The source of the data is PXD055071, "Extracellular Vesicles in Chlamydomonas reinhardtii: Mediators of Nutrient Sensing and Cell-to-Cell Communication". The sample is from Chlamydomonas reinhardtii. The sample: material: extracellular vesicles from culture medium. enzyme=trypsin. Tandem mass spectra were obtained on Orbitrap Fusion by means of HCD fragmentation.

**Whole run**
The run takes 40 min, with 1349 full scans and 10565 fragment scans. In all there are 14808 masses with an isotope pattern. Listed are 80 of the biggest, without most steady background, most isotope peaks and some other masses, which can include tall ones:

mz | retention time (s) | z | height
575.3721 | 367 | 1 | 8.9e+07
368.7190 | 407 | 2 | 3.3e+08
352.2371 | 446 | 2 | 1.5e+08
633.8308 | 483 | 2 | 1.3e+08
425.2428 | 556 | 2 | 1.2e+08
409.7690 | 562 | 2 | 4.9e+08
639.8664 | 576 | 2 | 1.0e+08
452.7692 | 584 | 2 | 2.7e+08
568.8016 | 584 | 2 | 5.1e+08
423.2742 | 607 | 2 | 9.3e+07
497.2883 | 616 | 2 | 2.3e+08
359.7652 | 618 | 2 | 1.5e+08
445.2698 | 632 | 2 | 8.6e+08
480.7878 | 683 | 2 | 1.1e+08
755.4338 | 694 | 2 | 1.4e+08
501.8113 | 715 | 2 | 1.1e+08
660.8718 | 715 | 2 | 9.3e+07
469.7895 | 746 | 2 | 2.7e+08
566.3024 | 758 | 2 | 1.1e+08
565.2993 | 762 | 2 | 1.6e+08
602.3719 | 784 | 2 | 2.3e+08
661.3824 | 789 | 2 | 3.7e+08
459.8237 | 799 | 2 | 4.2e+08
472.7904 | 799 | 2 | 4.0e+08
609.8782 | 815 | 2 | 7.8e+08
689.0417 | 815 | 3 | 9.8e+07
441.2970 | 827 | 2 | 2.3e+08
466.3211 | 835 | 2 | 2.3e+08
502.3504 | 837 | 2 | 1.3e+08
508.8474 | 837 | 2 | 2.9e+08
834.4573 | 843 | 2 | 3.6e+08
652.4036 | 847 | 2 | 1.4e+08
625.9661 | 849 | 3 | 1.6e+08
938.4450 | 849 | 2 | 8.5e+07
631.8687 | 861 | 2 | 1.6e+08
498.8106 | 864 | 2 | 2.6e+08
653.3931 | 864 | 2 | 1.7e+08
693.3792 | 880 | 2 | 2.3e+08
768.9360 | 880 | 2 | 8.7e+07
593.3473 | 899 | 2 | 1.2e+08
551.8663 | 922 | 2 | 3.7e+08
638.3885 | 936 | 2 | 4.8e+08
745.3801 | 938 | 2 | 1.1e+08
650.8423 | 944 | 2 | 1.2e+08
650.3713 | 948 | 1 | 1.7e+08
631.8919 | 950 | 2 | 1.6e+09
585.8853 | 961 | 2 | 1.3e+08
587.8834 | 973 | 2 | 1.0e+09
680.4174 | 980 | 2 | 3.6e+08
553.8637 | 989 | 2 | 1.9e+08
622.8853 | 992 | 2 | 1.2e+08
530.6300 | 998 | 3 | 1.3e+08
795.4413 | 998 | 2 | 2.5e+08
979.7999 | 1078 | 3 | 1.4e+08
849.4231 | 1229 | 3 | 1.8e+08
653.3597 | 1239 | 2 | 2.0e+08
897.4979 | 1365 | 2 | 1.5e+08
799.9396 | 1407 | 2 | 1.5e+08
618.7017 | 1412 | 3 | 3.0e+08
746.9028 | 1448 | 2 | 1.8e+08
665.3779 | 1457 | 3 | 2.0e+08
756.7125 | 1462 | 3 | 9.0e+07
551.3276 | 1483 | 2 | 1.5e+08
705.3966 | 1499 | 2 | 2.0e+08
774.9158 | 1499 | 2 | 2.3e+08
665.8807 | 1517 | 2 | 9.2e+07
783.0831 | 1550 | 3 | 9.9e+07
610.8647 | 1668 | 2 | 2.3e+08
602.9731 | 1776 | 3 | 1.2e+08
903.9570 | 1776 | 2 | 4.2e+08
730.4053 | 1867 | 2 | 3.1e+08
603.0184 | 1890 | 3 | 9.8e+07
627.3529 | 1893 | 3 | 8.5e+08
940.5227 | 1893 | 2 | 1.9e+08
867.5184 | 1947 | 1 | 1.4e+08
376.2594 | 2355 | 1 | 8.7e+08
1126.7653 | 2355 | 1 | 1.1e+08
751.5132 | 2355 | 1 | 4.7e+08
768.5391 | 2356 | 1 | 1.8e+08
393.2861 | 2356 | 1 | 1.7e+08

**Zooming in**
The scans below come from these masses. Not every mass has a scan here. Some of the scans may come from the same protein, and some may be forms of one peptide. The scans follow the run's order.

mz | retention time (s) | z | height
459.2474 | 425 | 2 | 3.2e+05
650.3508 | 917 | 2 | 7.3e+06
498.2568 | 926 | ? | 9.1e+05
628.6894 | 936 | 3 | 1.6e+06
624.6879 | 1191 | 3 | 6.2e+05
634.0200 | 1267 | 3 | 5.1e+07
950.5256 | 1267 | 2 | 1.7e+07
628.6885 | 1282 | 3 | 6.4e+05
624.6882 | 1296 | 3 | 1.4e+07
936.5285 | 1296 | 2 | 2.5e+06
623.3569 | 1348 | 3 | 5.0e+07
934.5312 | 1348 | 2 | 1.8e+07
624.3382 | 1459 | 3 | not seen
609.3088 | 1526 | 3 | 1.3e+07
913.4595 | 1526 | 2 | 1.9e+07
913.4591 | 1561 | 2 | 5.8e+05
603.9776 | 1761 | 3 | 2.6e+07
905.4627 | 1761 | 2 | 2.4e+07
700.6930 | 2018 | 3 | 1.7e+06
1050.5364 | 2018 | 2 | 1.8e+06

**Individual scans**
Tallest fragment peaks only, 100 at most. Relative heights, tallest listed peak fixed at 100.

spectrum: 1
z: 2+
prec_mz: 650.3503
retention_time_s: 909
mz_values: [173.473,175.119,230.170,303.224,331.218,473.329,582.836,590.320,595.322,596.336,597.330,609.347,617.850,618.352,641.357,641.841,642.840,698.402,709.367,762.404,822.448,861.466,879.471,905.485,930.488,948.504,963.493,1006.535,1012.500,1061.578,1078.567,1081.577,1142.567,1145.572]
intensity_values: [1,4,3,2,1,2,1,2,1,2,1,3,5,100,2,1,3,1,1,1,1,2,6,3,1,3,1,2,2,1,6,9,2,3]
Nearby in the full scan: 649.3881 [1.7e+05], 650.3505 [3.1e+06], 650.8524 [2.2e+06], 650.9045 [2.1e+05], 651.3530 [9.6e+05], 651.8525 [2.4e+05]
Peptide: (+229.16)-TM(+15.99)INGYSIR (90%)
Protein: Pherophorin domain-containing protein (CHLRE_09g396100v5, A0A2K3DD77)
Annotated peaks: [(618.352, "prec-CH4SO++"), (175.119, "y1"), (230.170, "tag ion"), (948.504, "b7-CH4SO"), (905.485, "y8-CH4SO"), (861.466, "b6-CH4SO"), (303.224, "a1"), (1012.500, "b7"), (822.448, "y7"), (331.218, "b1"), (1061.578, "b8-CH4SO"), (709.367, "y6"), (762.404, "b5"), (595.322, "y5"), (698.402, "b5-CH4SO"), (641.841, "prec-NH3++")]

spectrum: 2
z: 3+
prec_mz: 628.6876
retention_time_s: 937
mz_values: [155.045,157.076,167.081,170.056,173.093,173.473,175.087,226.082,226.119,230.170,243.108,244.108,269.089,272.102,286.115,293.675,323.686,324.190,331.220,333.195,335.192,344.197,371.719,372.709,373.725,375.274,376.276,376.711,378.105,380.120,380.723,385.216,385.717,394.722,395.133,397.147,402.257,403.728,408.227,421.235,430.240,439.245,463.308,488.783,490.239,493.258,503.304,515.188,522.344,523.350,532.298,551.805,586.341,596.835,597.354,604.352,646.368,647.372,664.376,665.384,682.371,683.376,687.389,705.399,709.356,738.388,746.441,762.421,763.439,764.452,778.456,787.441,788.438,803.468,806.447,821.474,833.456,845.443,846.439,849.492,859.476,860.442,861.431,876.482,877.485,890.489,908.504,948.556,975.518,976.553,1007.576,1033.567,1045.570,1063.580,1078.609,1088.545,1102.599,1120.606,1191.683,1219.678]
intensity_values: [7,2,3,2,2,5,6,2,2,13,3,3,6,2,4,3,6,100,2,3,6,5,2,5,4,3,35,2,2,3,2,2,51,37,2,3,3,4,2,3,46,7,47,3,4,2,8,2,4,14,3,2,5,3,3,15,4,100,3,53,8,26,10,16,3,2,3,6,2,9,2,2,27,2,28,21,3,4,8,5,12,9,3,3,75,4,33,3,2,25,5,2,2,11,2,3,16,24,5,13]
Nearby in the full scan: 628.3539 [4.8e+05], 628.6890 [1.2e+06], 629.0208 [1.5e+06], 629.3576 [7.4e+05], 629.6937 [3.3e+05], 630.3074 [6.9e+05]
Peptide: (+229.16)-TATTTTAVSGVW(+15.99)SK(+229.16) (90%)
Protein: Pherophorin domain-containing protein (CHLRE_09g396100v5, A0A2K3DD77)
Annotated peaks: [(324.190, "y3-H2O++"), (647.372, "y3-H2O"), (877.485, "b7"), (665.384, "y3"), (463.308, "y2"), (376.276, "y1"), (908.504, "y6"), (806.447, "b6"), (788.438, "b6-H2O"), (976.553, "b8"), (1120.606, "b10"), (821.474, "y5"), (1102.599, "b10-H2O"), (705.399, "b5"), (604.352, "b4"), (1219.678, "b11"), (230.170, "tag ion"), (859.476, "b7-H2O"), (1063.580, "b9"), (687.389, "b5-H2O"), (764.452, "y4"), (503.304, "b3"), (682.371, "y11-H2O++"), (1191.683, "a11"), (586.341, "b4-H2O"), (849.492, "a7"), (1007.576, "y7"), (373.725, "y4-H2O++"), (890.489, "y6-H2O"), (948.556, "a8"), (402.257, "b2"), (746.441, "y4-H2O"), (333.195, "y3++"), (1078.609, "y8"), (803.468, "y5-H2O"), (1045.570, "b9-H2O"), (331.220, "b1"), (778.456, "a6"), (173.093, "int. AT")]

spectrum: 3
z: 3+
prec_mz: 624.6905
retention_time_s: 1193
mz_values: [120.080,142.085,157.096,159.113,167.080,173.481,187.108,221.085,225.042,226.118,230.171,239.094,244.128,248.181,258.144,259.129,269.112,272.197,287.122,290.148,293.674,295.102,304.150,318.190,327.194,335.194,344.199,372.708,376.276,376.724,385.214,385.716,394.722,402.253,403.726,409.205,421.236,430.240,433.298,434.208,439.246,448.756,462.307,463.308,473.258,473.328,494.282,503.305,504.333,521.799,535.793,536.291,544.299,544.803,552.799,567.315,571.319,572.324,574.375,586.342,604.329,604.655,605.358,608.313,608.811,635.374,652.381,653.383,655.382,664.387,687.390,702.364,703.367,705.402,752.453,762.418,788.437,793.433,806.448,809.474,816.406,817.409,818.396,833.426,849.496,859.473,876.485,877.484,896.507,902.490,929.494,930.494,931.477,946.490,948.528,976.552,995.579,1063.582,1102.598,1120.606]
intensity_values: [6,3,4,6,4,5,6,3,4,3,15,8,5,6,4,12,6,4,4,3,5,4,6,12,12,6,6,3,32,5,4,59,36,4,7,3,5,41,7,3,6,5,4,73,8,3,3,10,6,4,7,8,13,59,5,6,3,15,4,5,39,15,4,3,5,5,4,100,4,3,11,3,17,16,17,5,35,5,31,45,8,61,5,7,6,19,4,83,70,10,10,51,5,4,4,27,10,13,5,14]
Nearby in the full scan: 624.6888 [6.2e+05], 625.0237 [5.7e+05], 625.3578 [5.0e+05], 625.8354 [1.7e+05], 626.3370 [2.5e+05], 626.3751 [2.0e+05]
Relative to scan 2, the neutral mass is about 11.99 Da lighter. Recurring here: scan 2's b5, b6, b7, b8, b9, b10, y1 and y2. Moved by the same mass, divided by the ion's charge: scan 2's y3 to 653.383, y3++ to 327.194, y4 to 752.453, y5 to 809.474, y6 to 896.507.
Peptide: (+229.16)-TATTTTAVSGVW(+3.99)SK(+229.16) (90%)
Protein: Pherophorin domain-containing protein (CHLRE_09g396100v5, A0A2K3DD77)
Annotated peaks: [(653.383, "y3"), (877.484, "b7"), (463.308, "y2"), (896.507, "y6"), (809.474, "y5"), (788.437, "b6-H2O"), (376.276, "y1"), (806.448, "b6"), (976.552, "b8"), (859.473, "b7-H2O"), (752.453, "y4"), (705.402, "b5"), (230.171, "tag ion"), (1120.606, "b10"), (1063.582, "b9"), (327.194, "y3++"), (318.190, "y3-H2O++"), (687.390, "b5-H2O"), (503.305, "b3"), (995.579, "y7"), (159.113, "int. VS-CO"), (187.108, "int. VS"), (304.150, "int. TTT"), (244.128, "int. VSG"), (1102.598, "b10-H2O"), (762.418, "y13-H2O++"), (586.342, "b4-H2O"), (635.374, "y3-H2O"), (448.756, "y6++"), (402.253, "b2"), (157.096, "int. GV"), (258.144, "int. AVS"), (290.148, "int. VW(+3.99)"), (226.118, "int. VSG-H2O")]

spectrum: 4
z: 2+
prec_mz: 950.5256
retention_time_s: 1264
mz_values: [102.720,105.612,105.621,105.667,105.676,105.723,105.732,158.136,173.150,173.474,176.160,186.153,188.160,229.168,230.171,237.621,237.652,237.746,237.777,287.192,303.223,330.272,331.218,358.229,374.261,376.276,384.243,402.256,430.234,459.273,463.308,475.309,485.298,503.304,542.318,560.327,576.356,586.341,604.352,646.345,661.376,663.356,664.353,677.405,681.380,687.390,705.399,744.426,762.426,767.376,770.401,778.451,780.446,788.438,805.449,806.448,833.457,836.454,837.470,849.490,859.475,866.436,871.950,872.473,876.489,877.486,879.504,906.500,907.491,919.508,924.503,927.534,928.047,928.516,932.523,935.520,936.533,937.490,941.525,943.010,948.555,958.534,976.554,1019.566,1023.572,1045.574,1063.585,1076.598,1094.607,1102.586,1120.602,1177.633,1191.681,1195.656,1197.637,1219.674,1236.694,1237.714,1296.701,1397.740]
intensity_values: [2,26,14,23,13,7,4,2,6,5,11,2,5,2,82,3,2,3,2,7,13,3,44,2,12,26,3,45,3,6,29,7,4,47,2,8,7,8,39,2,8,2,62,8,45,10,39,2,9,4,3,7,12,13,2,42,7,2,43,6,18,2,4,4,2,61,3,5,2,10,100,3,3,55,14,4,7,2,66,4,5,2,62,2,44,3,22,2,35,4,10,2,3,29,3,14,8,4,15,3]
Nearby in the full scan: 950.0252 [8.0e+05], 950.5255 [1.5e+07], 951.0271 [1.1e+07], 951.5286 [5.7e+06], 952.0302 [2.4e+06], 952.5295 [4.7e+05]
Against scan 2, this peptide measures about 16.00 Da heavier. Recurring here: that scan's b6, b7, b8, b9, b10, b11, y1 and y2. Shifted by that mass: scan 2's y3 to 681.380, y4 to 780.446, y5 to 837.470, y6 to 924.503, y7 to 1023.572.
Peptide: (+229.16)-TATTTTAVSGVW(+31.99)SK(+229.16) (90%)
Protein: Pherophorin domain-containing protein (CHLRE_09g396100v5, A0A2K3DD77)
Annotated peaks: [(924.503, "y6"), (230.171, "tag ion"), (941.525, "prec-H2O++"), (664.353, "y3-NH3"), (976.554, "b8"), (877.486, "b7"), (503.304, "b3"), (402.256, "b2"), (681.380, "y3"), (1023.572, "y7"), (331.218, "b1"), (837.470, "y5"), (806.448, "b6"), (604.352, "b4"), (705.399, "b5"), (1094.607, "y8"), (1195.656, "y9"), (463.308, "y2"), (376.276, "y1"), (1063.585, "b9"), (859.475, "b7-H2O"), (1296.701, "y10"), (1219.674, "b11"), (303.223, "a1"), (788.438, "b6-H2O"), (374.261, "a2"), (780.446, "y4"), (1120.602, "b10"), (687.390, "b5-H2O"), (586.341, "b4-H2O"), (677.405, "a5"), (475.309, "a3"), (576.356, "a4"), (778.451, "a6"), (849.490, "a7"), (948.555, "a8"), (485.298, "b3-H2O"), (384.243, "b2-H2O"), (1397.740, "y11"), (1191.681, "a11"), (1045.574, "b9-H2O"), (958.534, "b8-H2O"), (1076.598, "y8-H2O")]

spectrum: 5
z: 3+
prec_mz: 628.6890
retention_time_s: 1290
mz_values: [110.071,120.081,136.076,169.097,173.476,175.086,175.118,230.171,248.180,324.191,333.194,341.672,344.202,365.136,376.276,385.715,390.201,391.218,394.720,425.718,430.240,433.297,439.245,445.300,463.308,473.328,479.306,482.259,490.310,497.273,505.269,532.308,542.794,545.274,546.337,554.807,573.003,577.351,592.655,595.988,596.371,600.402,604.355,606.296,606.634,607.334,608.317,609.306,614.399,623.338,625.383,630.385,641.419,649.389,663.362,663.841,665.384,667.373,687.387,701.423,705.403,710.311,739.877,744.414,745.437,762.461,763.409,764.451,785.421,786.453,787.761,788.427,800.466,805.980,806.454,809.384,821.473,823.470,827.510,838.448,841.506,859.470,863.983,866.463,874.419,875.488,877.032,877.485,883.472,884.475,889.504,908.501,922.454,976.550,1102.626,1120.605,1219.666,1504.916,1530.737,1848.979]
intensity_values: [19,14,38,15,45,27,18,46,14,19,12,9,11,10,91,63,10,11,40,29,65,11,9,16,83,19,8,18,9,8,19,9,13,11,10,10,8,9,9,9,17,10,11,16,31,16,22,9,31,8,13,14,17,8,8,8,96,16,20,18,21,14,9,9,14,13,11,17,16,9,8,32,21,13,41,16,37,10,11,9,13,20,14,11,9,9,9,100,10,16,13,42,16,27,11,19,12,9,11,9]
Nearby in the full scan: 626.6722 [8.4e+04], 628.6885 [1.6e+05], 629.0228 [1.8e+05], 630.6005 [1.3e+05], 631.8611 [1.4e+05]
The same precursor as scan 2, but 6 min later. Shared peaks include that scan's b11, y1, y2, y3, y3++, y4, y5 and y6.
Peptide: (+229.16)-TATTTTAVSGVW(+15.99)SK(+229.16) (75%)
Protein: Pherophorin domain-containing protein (CHLRE_09g396100v5, A0A2K3DD77), if the peptide is right
Annotated peaks: [(877.485, "b7"), (665.384, "y3"), (376.276, "y1"), (463.308, "y2"), (230.171, "tag ion"), (908.501, "y6"), (806.454, "b6"), (821.473, "y5"), (788.427, "b6-H2O"), (976.550, "b8"), (705.403, "b5"), (687.387, "b5-H2O"), (859.470, "b7-H2O"), (324.191, "y3-H2O++"), (1120.605, "b10"), (764.451, "y4"), (445.300, "y2-H2O"), (333.194, "y3++"), (1219.666, "b11"), (604.355, "b4")]

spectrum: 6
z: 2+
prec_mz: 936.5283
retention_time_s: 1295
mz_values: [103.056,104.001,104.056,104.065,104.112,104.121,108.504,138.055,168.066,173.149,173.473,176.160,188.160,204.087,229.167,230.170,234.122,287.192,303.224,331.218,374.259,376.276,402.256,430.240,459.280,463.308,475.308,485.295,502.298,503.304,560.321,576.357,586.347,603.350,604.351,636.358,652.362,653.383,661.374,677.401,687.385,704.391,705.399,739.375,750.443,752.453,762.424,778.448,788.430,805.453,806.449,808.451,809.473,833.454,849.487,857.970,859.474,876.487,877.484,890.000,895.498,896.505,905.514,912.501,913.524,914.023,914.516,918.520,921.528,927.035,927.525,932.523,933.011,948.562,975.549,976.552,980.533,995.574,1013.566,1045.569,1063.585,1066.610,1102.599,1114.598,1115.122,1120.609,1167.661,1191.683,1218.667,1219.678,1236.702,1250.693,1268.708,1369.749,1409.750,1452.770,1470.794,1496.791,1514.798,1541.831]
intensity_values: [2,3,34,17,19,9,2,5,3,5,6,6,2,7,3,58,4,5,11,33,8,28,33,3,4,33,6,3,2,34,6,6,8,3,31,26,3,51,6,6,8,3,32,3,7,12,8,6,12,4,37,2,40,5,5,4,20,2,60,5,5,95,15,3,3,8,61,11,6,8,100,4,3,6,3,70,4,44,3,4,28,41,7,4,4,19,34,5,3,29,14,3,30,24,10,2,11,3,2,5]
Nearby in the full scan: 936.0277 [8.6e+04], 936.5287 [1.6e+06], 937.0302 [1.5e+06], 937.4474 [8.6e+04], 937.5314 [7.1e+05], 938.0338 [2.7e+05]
The same neutral mass as scan 3, at another charge, but 2 min later. The peaks in common include scan 3's b10, y1, y2, y3, y4, y5, y6 and y7.
Peptide: (+229.16)-TATTTTAVSGVW(+3.99)SK(+229.16) (90%)
Protein: Pherophorin domain-containing protein (CHLRE_09g396100v5, A0A2K3DD77)
Annotated peaks: [(927.525, "prec-H2O++"), (896.505, "y6"), (976.552, "b8"), (877.484, "b7"), (230.170, "tag ion"), (653.383, "y3"), (995.574, "y7"), (1066.610, "y8"), (809.473, "y5"), (806.449, "b6"), (1167.661, "y9"), (503.304, "b3"), (402.256, "b2"), (331.218, "b1"), (463.308, "y2"), (705.399, "b5"), (604.351, "b4"), (1268.708, "y10"), (1219.678, "b11"), (376.276, "y1"), (1063.585, "b9"), (636.358, "y3-NH3"), (1369.749, "y11"), (859.474, "b7-H2O"), (1120.609, "b10"), (752.453, "y4"), (788.430, "b6-H2O"), (1470.794, "y12"), (303.224, "a1"), (1409.750, "b12"), (762.424, "y13-H2O++"), (586.347, "b4-H2O"), (374.259, "a2"), (687.385, "b5-H2O"), (1102.599, "b10-H2O"), (778.448, "a6"), (948.562, "a8"), (576.357, "a4"), (677.401, "a5"), (475.308, "a3"), (849.487, "a7"), (1541.831, "y13"), (1191.683, "a11"), (1045.569, "b9-H2O"), (1496.791, "b13"), (1250.693, "y10-H2O"), (485.295, "b3-H2O")]

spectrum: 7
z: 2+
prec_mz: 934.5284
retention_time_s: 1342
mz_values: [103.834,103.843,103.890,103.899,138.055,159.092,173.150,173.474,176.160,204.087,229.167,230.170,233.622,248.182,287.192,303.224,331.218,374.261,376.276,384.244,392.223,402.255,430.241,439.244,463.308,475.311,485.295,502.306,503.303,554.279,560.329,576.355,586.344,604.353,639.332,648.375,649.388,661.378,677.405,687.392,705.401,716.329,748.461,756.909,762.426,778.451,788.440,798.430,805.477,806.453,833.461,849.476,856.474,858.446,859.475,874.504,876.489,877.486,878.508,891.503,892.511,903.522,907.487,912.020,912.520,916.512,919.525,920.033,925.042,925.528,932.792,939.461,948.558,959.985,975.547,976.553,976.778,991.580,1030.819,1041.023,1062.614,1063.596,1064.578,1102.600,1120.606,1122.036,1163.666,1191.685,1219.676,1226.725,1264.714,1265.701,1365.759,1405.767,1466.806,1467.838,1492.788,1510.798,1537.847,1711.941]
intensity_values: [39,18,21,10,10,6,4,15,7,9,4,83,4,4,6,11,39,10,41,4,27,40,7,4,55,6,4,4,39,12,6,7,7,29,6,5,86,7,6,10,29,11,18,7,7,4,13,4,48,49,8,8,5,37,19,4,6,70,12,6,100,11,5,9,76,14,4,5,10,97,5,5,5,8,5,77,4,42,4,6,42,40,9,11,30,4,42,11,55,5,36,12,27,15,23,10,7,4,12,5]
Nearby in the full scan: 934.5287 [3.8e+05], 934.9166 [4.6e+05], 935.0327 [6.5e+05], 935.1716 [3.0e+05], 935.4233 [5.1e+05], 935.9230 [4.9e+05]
Compared with scan 6, this peptide measures about 4.00 Da lighter. Shared peaks include scan 6's b6, b7, b8, b9, b10, b11, y1 and y2. Shifted by that mass: scan 6's b12 to 1405.767, b13 to 1492.788, y3 to 649.388, y4 to 748.461, y5 to 805.477.
Peptide: (+229.16)-TATTTTAVSGVWSK(+229.16) (99%)
Protein: Pherophorin domain-containing protein (CHLRE_09g396100v5, A0A2K3DD77)
Annotated peaks: [(892.511, "y6"), (925.528, "prec-H2O++"), (649.388, "y3"), (230.170, "tag ion"), (976.553, "b8"), (877.486, "b7"), (463.308, "y2"), (1219.676, "b11"), (806.453, "b6"), (805.477, "y5"), (991.580, "y7"), (1062.614, "y8"), (1163.666, "y9"), (376.276, "y1"), (402.255, "b2"), (1063.596, "b9"), (331.218, "b1"), (503.303, "b3"), (1264.714, "y10"), (1120.606, "b10"), (604.353, "b4"), (705.401, "b5"), (1365.759, "y11"), (1466.806, "y12"), (859.475, "b7-H2O"), (748.461, "y4"), (1405.767, "b12"), (788.440, "b6-H2O"), (1537.847, "y13"), (1102.600, "b10-H2O"), (303.224, "a1"), (1191.685, "a11"), (374.261, "a2"), (687.392, "b5-H2O"), (576.355, "a4"), (1492.788, "b13"), (586.344, "b4-H2O"), (677.405, "a5"), (159.092, "imm W"), (475.311, "a3"), (948.558, "a8"), (778.451, "a6"), (384.244, "b2-H2O"), (874.504, "y6-H2O"), (485.295, "b3-H2O")]

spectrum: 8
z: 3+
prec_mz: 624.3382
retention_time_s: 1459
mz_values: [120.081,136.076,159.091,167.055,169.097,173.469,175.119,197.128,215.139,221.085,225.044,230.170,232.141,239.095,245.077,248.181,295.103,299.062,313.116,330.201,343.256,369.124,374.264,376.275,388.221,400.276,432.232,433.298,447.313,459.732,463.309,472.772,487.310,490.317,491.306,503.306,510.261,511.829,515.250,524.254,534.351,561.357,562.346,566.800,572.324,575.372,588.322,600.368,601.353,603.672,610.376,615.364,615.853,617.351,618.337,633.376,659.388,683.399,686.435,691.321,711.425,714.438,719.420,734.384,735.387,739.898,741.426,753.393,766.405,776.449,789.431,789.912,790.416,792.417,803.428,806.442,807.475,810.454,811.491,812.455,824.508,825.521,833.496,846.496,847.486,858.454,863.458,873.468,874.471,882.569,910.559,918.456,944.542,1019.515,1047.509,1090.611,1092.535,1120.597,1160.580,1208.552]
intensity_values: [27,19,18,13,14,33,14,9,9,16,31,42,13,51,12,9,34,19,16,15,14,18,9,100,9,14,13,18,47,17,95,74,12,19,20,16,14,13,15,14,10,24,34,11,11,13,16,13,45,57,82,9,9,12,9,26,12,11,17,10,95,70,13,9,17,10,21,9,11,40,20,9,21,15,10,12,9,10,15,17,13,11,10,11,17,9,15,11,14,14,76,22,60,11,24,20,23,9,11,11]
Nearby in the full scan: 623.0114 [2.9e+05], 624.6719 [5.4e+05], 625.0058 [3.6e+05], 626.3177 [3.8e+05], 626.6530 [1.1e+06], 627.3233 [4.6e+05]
Peptide: K(+229.16)GDSWDELTFSK(+229.16) (80%); or (+229.16)-KGDSWDELTFSK(+229.16) (15%)
These differ only in where the modification sits.
Protein: Pherophorin domain-containing protein (CHLRE_09g396100v5, A0A2K3DD77)
Annotated peaks (top candidate): [(376.275, "y1"), (711.425, "y4"), (463.309, "y2"), (610.376, "y3"), (230.170, "tag ion"), (120.081, "imm F"), (1047.509, "b7"), (918.456, "b6"), (159.091, "imm W"), (459.732, "b6++"), (515.250, "b7-H2O++"), (524.254, "b7++"), (824.508, "y5"), (617.351, "b4"), (1160.580, "b8"), (803.428, "b5"), (618.337, "prec-H2O+++"), (807.475, "y5-NH3")]

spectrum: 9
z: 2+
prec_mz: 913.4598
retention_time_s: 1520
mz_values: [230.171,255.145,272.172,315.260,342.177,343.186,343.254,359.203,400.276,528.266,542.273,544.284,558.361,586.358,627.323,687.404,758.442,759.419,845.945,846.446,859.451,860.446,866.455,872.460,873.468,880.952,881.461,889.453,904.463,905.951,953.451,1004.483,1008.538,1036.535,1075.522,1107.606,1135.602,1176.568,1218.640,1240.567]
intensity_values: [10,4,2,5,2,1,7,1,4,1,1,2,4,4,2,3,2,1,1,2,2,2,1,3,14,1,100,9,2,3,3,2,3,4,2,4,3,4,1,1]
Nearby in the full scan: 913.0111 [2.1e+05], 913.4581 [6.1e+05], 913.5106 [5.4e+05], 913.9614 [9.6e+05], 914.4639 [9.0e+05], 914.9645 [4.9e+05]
Peptide: (+229.16)-LGWTADYVM(+15.99)ANSPR (99%)
Protein: Pherophorin domain-containing protein (CHLRE_09g396100v5, A0A2K3DD77)
Annotated peaks: [(881.461, "prec-CH4SO++"), (873.468, "b6"), (230.171, "tag ion"), (889.453, "y8-CH4SO"), (343.254, "b1"), (315.260, "a1"), (1107.606, "a8"), (400.276, "b2"), (586.358, "b3"), (255.145, "y2-NH3"), (1036.535, "b7"), (1176.568, "y11-CH4SO"), (558.361, "a3"), (1135.602, "b8"), (687.404, "b4"), (1008.538, "a7"), (953.451, "y8"), (1075.522, "y10-CH4SO"), (904.463, "prec-H2O++"), (272.172, "y2"), (544.284, "y5"), (342.177, "y3-NH3"), (758.442, "b5"), (1004.483, "y9-CH4SO"), (627.323, "y6-CH4SO"), (1240.567, "y11"), (1218.640, "b9-CH4SO"), (359.203, "y3")]

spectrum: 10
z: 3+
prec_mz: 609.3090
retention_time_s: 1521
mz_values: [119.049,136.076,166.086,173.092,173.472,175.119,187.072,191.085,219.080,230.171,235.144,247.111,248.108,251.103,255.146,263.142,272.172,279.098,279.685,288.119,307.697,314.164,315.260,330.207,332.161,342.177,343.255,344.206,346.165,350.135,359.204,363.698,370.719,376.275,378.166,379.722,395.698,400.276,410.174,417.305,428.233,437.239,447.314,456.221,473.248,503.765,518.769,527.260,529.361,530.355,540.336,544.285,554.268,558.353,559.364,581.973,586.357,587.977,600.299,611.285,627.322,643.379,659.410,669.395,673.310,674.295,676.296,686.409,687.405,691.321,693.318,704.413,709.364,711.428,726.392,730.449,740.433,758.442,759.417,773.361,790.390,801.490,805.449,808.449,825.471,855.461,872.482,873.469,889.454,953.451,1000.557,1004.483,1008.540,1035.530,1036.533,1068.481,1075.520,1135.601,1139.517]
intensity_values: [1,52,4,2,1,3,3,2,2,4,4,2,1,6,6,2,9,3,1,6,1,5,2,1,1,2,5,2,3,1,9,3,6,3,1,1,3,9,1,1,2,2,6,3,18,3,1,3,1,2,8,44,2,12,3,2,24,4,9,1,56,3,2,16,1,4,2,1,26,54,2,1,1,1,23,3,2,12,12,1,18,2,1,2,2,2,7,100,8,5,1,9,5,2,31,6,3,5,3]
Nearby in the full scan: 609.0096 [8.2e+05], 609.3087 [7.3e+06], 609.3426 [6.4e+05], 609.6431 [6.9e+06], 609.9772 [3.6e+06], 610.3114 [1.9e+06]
Same neutral mass as scan 9, at another charge and at about the same time. Shared peaks include that scan's b5, b6, b7, b8, y2, y3, y5 and y8.
Peptide: (+229.16)-LGWTADYVM(+15.99)ANSPR (99%)
Protein: Pherophorin domain-containing protein (CHLRE_09g396100v5, A0A2K3DD77)
Annotated peaks: [(873.469, "b6"), (627.322, "y6-CH4SO"), (691.321, "y6"), (136.076, "imm Y"), (544.285, "y5"), (1036.533, "b7"), (687.405, "b4"), (586.357, "b3"), (726.392, "y7-CH4SO"), (473.248, "y4"), (790.390, "y7"), (669.395, "b4-H2O"), (758.442, "b5"), (400.276, "b2"), (272.172, "y2"), (359.204, "y3"), (1004.483, "y9-CH4SO"), (889.454, "y8-CH4SO"), (255.146, "y2-NH3"), (251.103, "int. DY-CO"), (288.119, "int. TAD"), (1068.481, "y9"), (314.164, "y6-CH4SO++"), (1135.601, "b8"), (343.255, "b1"), (1008.540, "a7"), (953.451, "y8"), (235.144, "int. YV-CO"), (587.977, "prec-CH4SO+++"), (674.295, "y6-NH3"), (230.171, "tag ion"), (527.260, "y5-NH3"), (175.119, "y1"), (1139.517, "y10"), (395.698, "y7++"), (279.098, "int. DY"), (1075.520, "y10-CH4SO"), (456.221, "y4-NH3"), (363.698, "y7-CH4SO++"), (187.072, "int. AD"), (346.165, "y6++"), (730.449, "a5"), (315.260, "a1"), (247.111, "int. VM(+15.99)"), (659.410, "a4"), (342.177, "y3-NH3"), (173.092, "int. TA"), (855.461, "b6-H2O"), (191.085, "int. M(+15.99)A-CO"), (219.080, "int. M(+15.99)A"), (263.142, "int. YV"), (740.433, "b5-H2O"), (773.361, "y7-NH3"), (378.166, "int. DYV"), (350.135, "int. ADY"), (673.310, "y6-H2O"), (410.174, "int. YVM(+15.99)")]

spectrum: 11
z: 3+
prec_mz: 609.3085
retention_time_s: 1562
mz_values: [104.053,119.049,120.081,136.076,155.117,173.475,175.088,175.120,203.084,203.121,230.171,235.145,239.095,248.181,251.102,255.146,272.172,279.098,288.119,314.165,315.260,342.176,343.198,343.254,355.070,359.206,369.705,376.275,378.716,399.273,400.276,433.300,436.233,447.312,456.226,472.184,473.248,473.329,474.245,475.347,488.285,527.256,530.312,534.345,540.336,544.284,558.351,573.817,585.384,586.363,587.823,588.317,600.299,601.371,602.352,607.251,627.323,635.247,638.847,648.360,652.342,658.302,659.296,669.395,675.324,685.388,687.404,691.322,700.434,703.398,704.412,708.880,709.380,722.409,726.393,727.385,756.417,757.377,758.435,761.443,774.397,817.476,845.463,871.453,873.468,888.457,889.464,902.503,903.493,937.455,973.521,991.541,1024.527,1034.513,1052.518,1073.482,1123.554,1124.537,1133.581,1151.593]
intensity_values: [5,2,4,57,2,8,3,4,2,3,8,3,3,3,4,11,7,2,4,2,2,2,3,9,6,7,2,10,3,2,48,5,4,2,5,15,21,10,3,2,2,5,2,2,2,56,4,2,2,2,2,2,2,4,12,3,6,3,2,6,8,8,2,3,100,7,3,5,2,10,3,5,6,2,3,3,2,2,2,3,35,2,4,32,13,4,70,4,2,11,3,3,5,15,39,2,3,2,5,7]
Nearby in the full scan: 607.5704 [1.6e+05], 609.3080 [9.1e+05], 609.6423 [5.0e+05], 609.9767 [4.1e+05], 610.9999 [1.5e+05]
The same neutral mass as scan 9, in a different charge state. A modification may sit on another residue here, which would move the fragments between the two sites. Recurring here: scan 9's b1, b2, y2, y3 and y5.
Peptide: (+229.16)-LGW(+15.99)TADYVMANSPR (99%)
Protein: Pherophorin domain-containing protein (CHLRE_09g396100v5, A0A2K3DD77)
Annotated peaks: [(675.324, "y6"), (889.464, "b6"), (136.076, "imm Y"), (544.284, "y5"), (400.276, "b2"), (1052.518, "b7"), (774.397, "y7"), (871.453, "b6-H2O"), (473.248, "y4"), (1034.513, "b7-H2O"), (602.352, "b3"), (255.146, "y2-NH3"), (937.455, "y8"), (703.398, "b4"), (343.254, "b1"), (230.171, "tag ion"), (658.302, "y6-NH3"), (1151.593, "b8"), (685.388, "b4-H2O"), (359.206, "y3"), (272.172, "y2"), (1133.581, "b8-H2O"), (104.053, "imm M"), (1024.527, "a7"), (527.256, "y5-NH3"), (175.120, "y1"), (251.102, "int. DY-CO"), (288.119, "int. TAD"), (756.417, "b5-H2O"), (342.176, "y3-NH3"), (279.098, "int. DY"), (315.260, "a1"), (203.084, "int. MA")]

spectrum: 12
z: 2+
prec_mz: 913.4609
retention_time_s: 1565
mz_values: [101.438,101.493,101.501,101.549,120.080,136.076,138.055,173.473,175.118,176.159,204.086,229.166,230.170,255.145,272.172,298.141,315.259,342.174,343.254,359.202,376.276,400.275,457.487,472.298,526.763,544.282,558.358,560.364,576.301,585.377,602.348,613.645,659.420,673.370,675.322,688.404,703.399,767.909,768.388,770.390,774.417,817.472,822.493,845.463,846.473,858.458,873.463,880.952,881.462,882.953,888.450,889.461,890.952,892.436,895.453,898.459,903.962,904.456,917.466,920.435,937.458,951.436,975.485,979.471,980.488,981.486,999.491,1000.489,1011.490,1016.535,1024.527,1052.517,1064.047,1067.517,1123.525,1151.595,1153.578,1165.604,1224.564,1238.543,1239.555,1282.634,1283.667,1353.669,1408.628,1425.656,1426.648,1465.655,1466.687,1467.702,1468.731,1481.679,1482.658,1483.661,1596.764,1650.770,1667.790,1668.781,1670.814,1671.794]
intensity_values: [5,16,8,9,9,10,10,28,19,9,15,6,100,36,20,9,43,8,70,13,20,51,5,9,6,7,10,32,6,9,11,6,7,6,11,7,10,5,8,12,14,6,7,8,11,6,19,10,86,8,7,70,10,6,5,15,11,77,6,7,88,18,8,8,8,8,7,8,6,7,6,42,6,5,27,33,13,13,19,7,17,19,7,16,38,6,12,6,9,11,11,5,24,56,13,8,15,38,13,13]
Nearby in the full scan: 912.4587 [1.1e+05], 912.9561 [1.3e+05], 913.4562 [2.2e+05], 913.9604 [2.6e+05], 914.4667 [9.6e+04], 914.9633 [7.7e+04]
Same neutral mass as scan 10, at another charge. A modification may sit on another residue here, which would move the fragments between the two sites. The peaks in common include that scan's b1, b2, y1, y2, y3 and y5.
Peptide: (+229.16)-LGW(+15.99)TADYVMANSPR (99%)
Protein: Pherophorin domain-containing protein (CHLRE_09g396100v5, A0A2K3DD77)
Annotated peaks: [(230.170, "tag ion"), (937.458, "y8"), (904.456, "prec-H2O++"), (343.254, "b1"), (889.461, "b6"), (1483.661, "y13"), (400.275, "b2"), (315.259, "a1"), (1052.517, "b7"), (1408.628, "y12-H2O"), (255.145, "y2-NH3"), (1151.595, "b8"), (1123.525, "y10"), (272.172, "y2"), (175.118, "y1"), (1224.564, "y11"), (1282.634, "b9"), (1353.669, "b10"), (359.202, "y3"), (1426.648, "y12"), (1467.702, "b11"), (675.322, "y6"), (602.348, "b3"), (136.076, "imm Y"), (703.399, "b4"), (342.174, "y3-NH3"), (920.435, "y8-NH3"), (544.282, "y5"), (1465.655, "y13-H2O"), (1024.527, "a7")]

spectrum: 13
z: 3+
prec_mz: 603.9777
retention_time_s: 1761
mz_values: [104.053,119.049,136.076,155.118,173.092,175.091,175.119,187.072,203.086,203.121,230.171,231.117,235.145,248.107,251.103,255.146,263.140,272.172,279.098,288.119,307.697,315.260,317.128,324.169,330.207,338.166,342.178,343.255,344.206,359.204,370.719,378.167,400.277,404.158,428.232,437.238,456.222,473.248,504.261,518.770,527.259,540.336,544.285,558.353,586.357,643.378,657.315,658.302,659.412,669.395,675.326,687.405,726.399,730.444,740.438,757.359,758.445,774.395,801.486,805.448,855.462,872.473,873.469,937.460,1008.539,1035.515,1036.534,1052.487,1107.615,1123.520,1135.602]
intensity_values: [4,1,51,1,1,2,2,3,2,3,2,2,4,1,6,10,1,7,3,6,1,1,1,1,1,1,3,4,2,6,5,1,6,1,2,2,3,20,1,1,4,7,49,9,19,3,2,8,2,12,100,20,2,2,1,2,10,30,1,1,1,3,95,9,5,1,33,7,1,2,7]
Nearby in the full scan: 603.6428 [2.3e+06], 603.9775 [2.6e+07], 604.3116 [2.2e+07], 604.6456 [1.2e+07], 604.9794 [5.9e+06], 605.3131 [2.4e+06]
Against scan 11, this peptide measures about 15.99 Da lighter. Recurring here: scan 11's y1, y2, y3, y4, y5, y6, y7 and y8. Shifted by that mass: scan 11's b3 to 586.357, b4 to 687.405, b6 to 873.469, b7 to 1036.534, b8 to 1135.602.
Peptide: (+229.16)-LGWTADYVMANSPR (99%)
Protein: Pherophorin domain-containing protein (CHLRE_09g396100v5, A0A2K3DD77)
Annotated peaks: [(675.326, "y6"), (873.469, "b6"), (136.076, "imm Y"), (544.285, "y5"), (1036.534, "b7"), (774.395, "y7"), (473.248, "y4"), (687.405, "b4"), (586.357, "b3"), (669.395, "b4-H2O"), (255.146, "y2-NH3"), (758.445, "b5"), (937.460, "y8"), (658.302, "y6-NH3"), (1052.487, "y9"), (1135.602, "b8"), (272.172, "y2"), (359.204, "y3"), (400.277, "b2"), (251.103, "int. DY-CO"), (288.119, "int. TAD"), (1008.539, "a7"), (343.255, "b1"), (527.259, "y5-NH3"), (235.145, "int. YV-CO"), (104.053, "imm M"), (456.222, "y4-NH3"), (203.121, "int. VM-CO"), (279.098, "int. DY"), (342.178, "y3-NH3"), (187.072, "int. AD"), (175.119, "y1"), (175.091, "int. MA-CO"), (230.171, "tag ion"), (730.444, "a5"), (1123.520, "y10"), (657.315, "y6-H2O"), (203.086, "int. MA"), (659.412, "a4"), (231.117, "int. VM"), (740.438, "b5-H2O"), (315.260, "a1"), (338.166, "y6++"), (263.140, "int. YV"), (173.092, "int. TA"), (855.462, "b6-H2O"), (317.128, "int. MAN"), (378.167, "int. DYV")]

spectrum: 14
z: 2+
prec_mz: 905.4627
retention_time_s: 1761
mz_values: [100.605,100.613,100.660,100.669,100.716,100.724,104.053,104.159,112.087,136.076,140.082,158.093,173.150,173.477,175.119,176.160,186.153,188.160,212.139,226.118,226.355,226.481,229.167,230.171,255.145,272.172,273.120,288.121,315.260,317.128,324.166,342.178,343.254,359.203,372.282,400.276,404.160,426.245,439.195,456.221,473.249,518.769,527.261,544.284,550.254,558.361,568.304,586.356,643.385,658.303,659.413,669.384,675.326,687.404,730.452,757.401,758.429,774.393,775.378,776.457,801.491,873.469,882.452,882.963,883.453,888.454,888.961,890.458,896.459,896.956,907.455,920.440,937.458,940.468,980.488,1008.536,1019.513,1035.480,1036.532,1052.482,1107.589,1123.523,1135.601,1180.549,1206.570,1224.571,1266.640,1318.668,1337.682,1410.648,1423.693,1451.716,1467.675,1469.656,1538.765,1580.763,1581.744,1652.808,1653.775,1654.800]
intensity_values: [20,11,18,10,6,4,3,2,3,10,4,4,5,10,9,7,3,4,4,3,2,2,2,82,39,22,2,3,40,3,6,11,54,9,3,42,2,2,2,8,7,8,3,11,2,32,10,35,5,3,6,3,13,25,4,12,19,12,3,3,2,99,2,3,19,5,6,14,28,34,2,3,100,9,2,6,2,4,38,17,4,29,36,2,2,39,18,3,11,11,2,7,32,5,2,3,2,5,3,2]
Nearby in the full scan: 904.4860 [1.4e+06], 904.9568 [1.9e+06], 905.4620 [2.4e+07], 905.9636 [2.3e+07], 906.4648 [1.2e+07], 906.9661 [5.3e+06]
The same neutral mass as scan 13, in a different charge state and at about the same time. Recurring here: scan 13's y3, y4, y5, y6, y7, y8, y9 and y10.
Peptide: (+229.16)-LGWTADYVMANSPR (99%)
Protein: Pherophorin domain-containing protein (CHLRE_09g396100v5, A0A2K3DD77)
Annotated peaks: [(937.458, "y8"), (873.469, "b6"), (230.171, "tag ion"), (343.254, "b1"), (400.276, "b2"), (315.260, "a1"), (1224.571, "y11"), (255.145, "y2-NH3"), (1036.532, "b7"), (1135.601, "b8"), (586.356, "b3"), (896.956, "prec-NH3++"), (1467.675, "y13"), (558.361, "a3"), (1123.523, "y10"), (896.459, "prec-H2O++"), (687.404, "b4"), (272.172, "y2"), (1266.640, "b9"), (1052.482, "y9"), (675.326, "y6"), (774.393, "y7"), (342.178, "y3-NH3"), (1410.648, "y12"), (1337.682, "b10"), (544.284, "y5"), (136.076, "imm Y"), (175.119, "y1"), (359.203, "y3"), (456.221, "y4-NH3"), (473.249, "y4"), (1451.716, "b11"), (659.413, "a4"), (1008.536, "a7"), (158.093, "y1-NH3"), (104.053, "imm M"), (112.087, "imm R-NH3"), (658.303, "y6-NH3"), (317.128, "int. MAN"), (527.261, "y5-NH3"), (372.282, "a2"), (288.121, "int. TAD"), (1538.765, "b12"), (273.120, "int. ANS"), (1206.570, "y11-H2O"), (404.160, "int. MANS")]

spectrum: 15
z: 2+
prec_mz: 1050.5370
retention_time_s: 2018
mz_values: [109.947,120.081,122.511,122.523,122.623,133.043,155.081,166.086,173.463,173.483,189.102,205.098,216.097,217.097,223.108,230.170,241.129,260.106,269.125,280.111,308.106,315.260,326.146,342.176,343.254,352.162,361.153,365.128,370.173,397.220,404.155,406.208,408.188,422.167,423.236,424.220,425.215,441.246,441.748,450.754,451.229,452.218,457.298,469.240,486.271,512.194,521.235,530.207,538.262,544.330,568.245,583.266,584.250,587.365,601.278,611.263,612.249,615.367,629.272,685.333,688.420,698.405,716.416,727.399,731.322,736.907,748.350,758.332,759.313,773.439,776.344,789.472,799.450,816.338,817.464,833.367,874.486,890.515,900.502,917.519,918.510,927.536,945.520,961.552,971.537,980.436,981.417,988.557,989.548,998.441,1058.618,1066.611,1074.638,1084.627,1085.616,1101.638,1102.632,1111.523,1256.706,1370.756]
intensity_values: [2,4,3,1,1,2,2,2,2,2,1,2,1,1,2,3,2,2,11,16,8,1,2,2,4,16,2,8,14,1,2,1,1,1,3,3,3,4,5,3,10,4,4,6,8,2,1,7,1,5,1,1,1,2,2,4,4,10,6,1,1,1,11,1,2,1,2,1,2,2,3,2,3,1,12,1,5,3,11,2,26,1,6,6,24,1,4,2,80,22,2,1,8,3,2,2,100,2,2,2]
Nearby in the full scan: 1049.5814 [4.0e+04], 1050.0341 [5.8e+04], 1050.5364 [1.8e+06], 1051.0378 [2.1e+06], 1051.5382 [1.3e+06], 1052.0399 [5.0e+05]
Peptide: (+229.16)-INSATTTALPGNTVC(+57.02)FGF (99%)
Protein: Pherophorin domain-containing protein (CHLRE_09g396100v5, A0A2K3DD77)
Annotated peaks: [(1102.632, "b9"), (989.548, "b8"), (918.510, "b7"), (971.537, "b8-H2O"), (998.441, "y9"), (280.111, "int. C(+57.02)F-CO"), (370.173, "y3"), (817.464, "b6"), (900.502, "b7-H2O"), (269.125, "int. PGN"), (716.416, "b5"), (615.367, "b4"), (308.106, "int. C(+57.02)F"), (1074.638, "a9"), (365.128, "int. C(+57.02)FG"), (530.207, "y4"), (961.552, "a8"), (629.272, "y5"), (469.240, "int. PGNTV"), (544.330, "b3"), (120.081, "imm F"), (457.298, "b2"), (981.417, "y9-NH3"), (343.254, "b1"), (890.515, "a7"), (230.170, "tag ion"), (799.450, "b6-H2O"), (1084.627, "b9-H2O"), (260.106, "int. VC(+57.02)"), (512.194, "y4-H2O"), (223.108, "y2"), (361.153, "int. TVC(+57.02)"), (133.043, "imm C(cam)"), (1111.523, "y10"), (1370.756, "b12"), (205.098, "y2-H2O"), (789.472, "a6"), (1256.706, "b11"), (166.086, "y1"), (155.081, "int. PG"), (980.436, "y9-H2O"), (688.420, "a5"), (315.260, "a1"), (698.405, "b5-H2O"), (216.097, "int. NT")]

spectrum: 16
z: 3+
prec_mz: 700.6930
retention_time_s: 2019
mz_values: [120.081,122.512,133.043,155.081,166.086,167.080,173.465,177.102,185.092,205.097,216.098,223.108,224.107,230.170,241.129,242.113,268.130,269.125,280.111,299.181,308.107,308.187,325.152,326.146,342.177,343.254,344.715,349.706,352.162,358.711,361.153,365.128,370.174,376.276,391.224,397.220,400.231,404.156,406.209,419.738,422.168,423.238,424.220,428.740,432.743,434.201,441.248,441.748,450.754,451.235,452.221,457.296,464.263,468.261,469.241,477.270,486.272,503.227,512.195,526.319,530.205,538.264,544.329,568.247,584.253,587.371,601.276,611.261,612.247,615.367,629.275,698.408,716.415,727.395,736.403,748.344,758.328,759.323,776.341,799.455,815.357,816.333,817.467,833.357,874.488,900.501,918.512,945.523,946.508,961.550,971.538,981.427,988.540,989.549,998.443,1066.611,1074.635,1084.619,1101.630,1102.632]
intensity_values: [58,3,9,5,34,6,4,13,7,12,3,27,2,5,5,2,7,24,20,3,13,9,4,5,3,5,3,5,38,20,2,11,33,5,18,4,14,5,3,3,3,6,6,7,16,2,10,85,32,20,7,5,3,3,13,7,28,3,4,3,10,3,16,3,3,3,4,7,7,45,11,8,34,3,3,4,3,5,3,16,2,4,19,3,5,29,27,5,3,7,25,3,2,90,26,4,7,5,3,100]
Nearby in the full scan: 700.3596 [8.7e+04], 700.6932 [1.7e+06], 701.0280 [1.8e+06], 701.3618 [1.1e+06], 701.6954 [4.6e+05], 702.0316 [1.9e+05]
Same neutral mass as scan 15, in a different charge state and at about the same time. Recurring here: that scan's b8, b9, y1, y2, y3, y4, y5 and y9.
Peptide: (+229.16)-INSATTTALPGNTVC(+57.02)FGF (99%)
Protein: Pherophorin domain-containing protein (CHLRE_09g396100v5, A0A2K3DD77)
Annotated peaks: [(1102.632, "b9"), (989.549, "b8"), (120.081, "imm F"), (615.367, "b4"), (166.086, "y1"), (716.415, "b5"), (370.174, "y3"), (900.501, "b7-H2O"), (918.512, "b7"), (223.108, "y2"), (998.443, "y9"), (971.538, "b8-H2O"), (269.125, "int. PGN"), (280.111, "int. C(+57.02)F-CO"), (817.467, "b6"), (544.329, "b3"), (799.455, "b6-H2O"), (308.107, "int. C(+57.02)F"), (469.241, "int. PGNTV"), (205.097, "y2-H2O"), (365.128, "int. C(+57.02)FG"), (629.275, "y5"), (530.205, "y4"), (133.043, "imm C(cam)"), (698.408, "b5-H2O"), (1074.635, "a9"), (961.550, "a8"), (155.081, "int. PG"), (457.296, "b2"), (343.254, "b1"), (230.170, "tag ion"), (1084.619, "b9-H2O"), (512.195, "y4-H2O"), (216.098, "int. NT"), (526.319, "b3-H2O"), (587.371, "a4"), (361.153, "int. TVC(+57.02)")]

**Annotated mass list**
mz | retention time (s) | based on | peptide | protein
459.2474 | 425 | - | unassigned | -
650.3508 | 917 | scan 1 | (+229.16)-TM(+15.99)INGYSIR | Pherophorin domain-containing protein (A0A2K3DD77)
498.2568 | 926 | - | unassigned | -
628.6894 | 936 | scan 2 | (+229.16)-TATTTTAVSGVW(+15.99)SK(+229.16) | Pherophorin domain-containing protein (A0A2K3DD77)
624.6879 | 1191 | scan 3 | (+229.16)-TATTTTAVSGVW(+3.99)SK(+229.16) | Pherophorin domain-containing protein (A0A2K3DD77)
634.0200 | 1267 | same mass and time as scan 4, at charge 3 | (+229.16)-TATTTTAVSGVW(+31.99)SK(+229.16) | Pherophorin domain-containing protein (A0A2K3DD77)
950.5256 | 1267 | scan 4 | (+229.16)-TATTTTAVSGVW(+31.99)SK(+229.16) | Pherophorin domain-containing protein (A0A2K3DD77)
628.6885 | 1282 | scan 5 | (+229.16)-TATTTTAVSGVW(+15.99)SK(+229.16) (uncertain) | Pherophorin domain-containing protein (A0A2K3DD77), if the peptide is right
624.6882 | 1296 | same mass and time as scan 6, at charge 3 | (+229.16)-TATTTTAVSGVW(+3.99)SK(+229.16) | Pherophorin domain-containing protein (A0A2K3DD77)
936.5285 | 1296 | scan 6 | (+229.16)-TATTTTAVSGVW(+3.99)SK(+229.16) | Pherophorin domain-containing protein (A0A2K3DD77)
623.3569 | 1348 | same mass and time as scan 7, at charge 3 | (+229.16)-TATTTTAVSGVWSK(+229.16) | Pherophorin domain-containing protein (A0A2K3DD77)
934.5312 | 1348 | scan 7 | (+229.16)-TATTTTAVSGVWSK(+229.16) | Pherophorin domain-containing protein (A0A2K3DD77)
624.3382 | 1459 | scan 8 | K(+229.16)GDSWDELTFSK(+229.16) (site uncertain) | Pherophorin domain-containing protein (A0A2K3DD77)
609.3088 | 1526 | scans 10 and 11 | (+229.16)-LGWTADYVM(+15.99)ANSPR | Pherophorin domain-containing protein (A0A2K3DD77)
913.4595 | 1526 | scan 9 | (+229.16)-LGWTADYVM(+15.99)ANSPR | Pherophorin domain-containing protein (A0A2K3DD77)
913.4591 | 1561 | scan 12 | (+229.16)-LGW(+15.99)TADYVMANSPR | Pherophorin domain-containing protein (A0A2K3DD77)
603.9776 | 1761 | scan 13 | (+229.16)-LGWTADYVMANSPR | Pherophorin domain-containing protein (A0A2K3DD77)
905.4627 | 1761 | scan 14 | (+229.16)-LGWTADYVMANSPR | Pherophorin domain-containing protein (A0A2K3DD77)
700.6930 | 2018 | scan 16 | (+229.16)-INSATTTALPGNTVC(+57.02)FGF | Pherophorin domain-containing protein (A0A2K3DD77)
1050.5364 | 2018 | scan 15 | (+229.16)-INSATTTALPGNTVC(+57.02)FGF | Pherophorin domain-containing protein (A0A2K3DD77)

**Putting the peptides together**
- Scans 1, 2, 3, 4, 6, 7, 8, 9, 10, 11, 12, 13, 14, 15 and 16: 5 peptides of Pherophorin domain-containing protein (CHLRE_09g396100v5, A0A2K3DD77). These scans cover residues 40-57 and 86-134 of its 175 residues. Scan 5 may belong here too.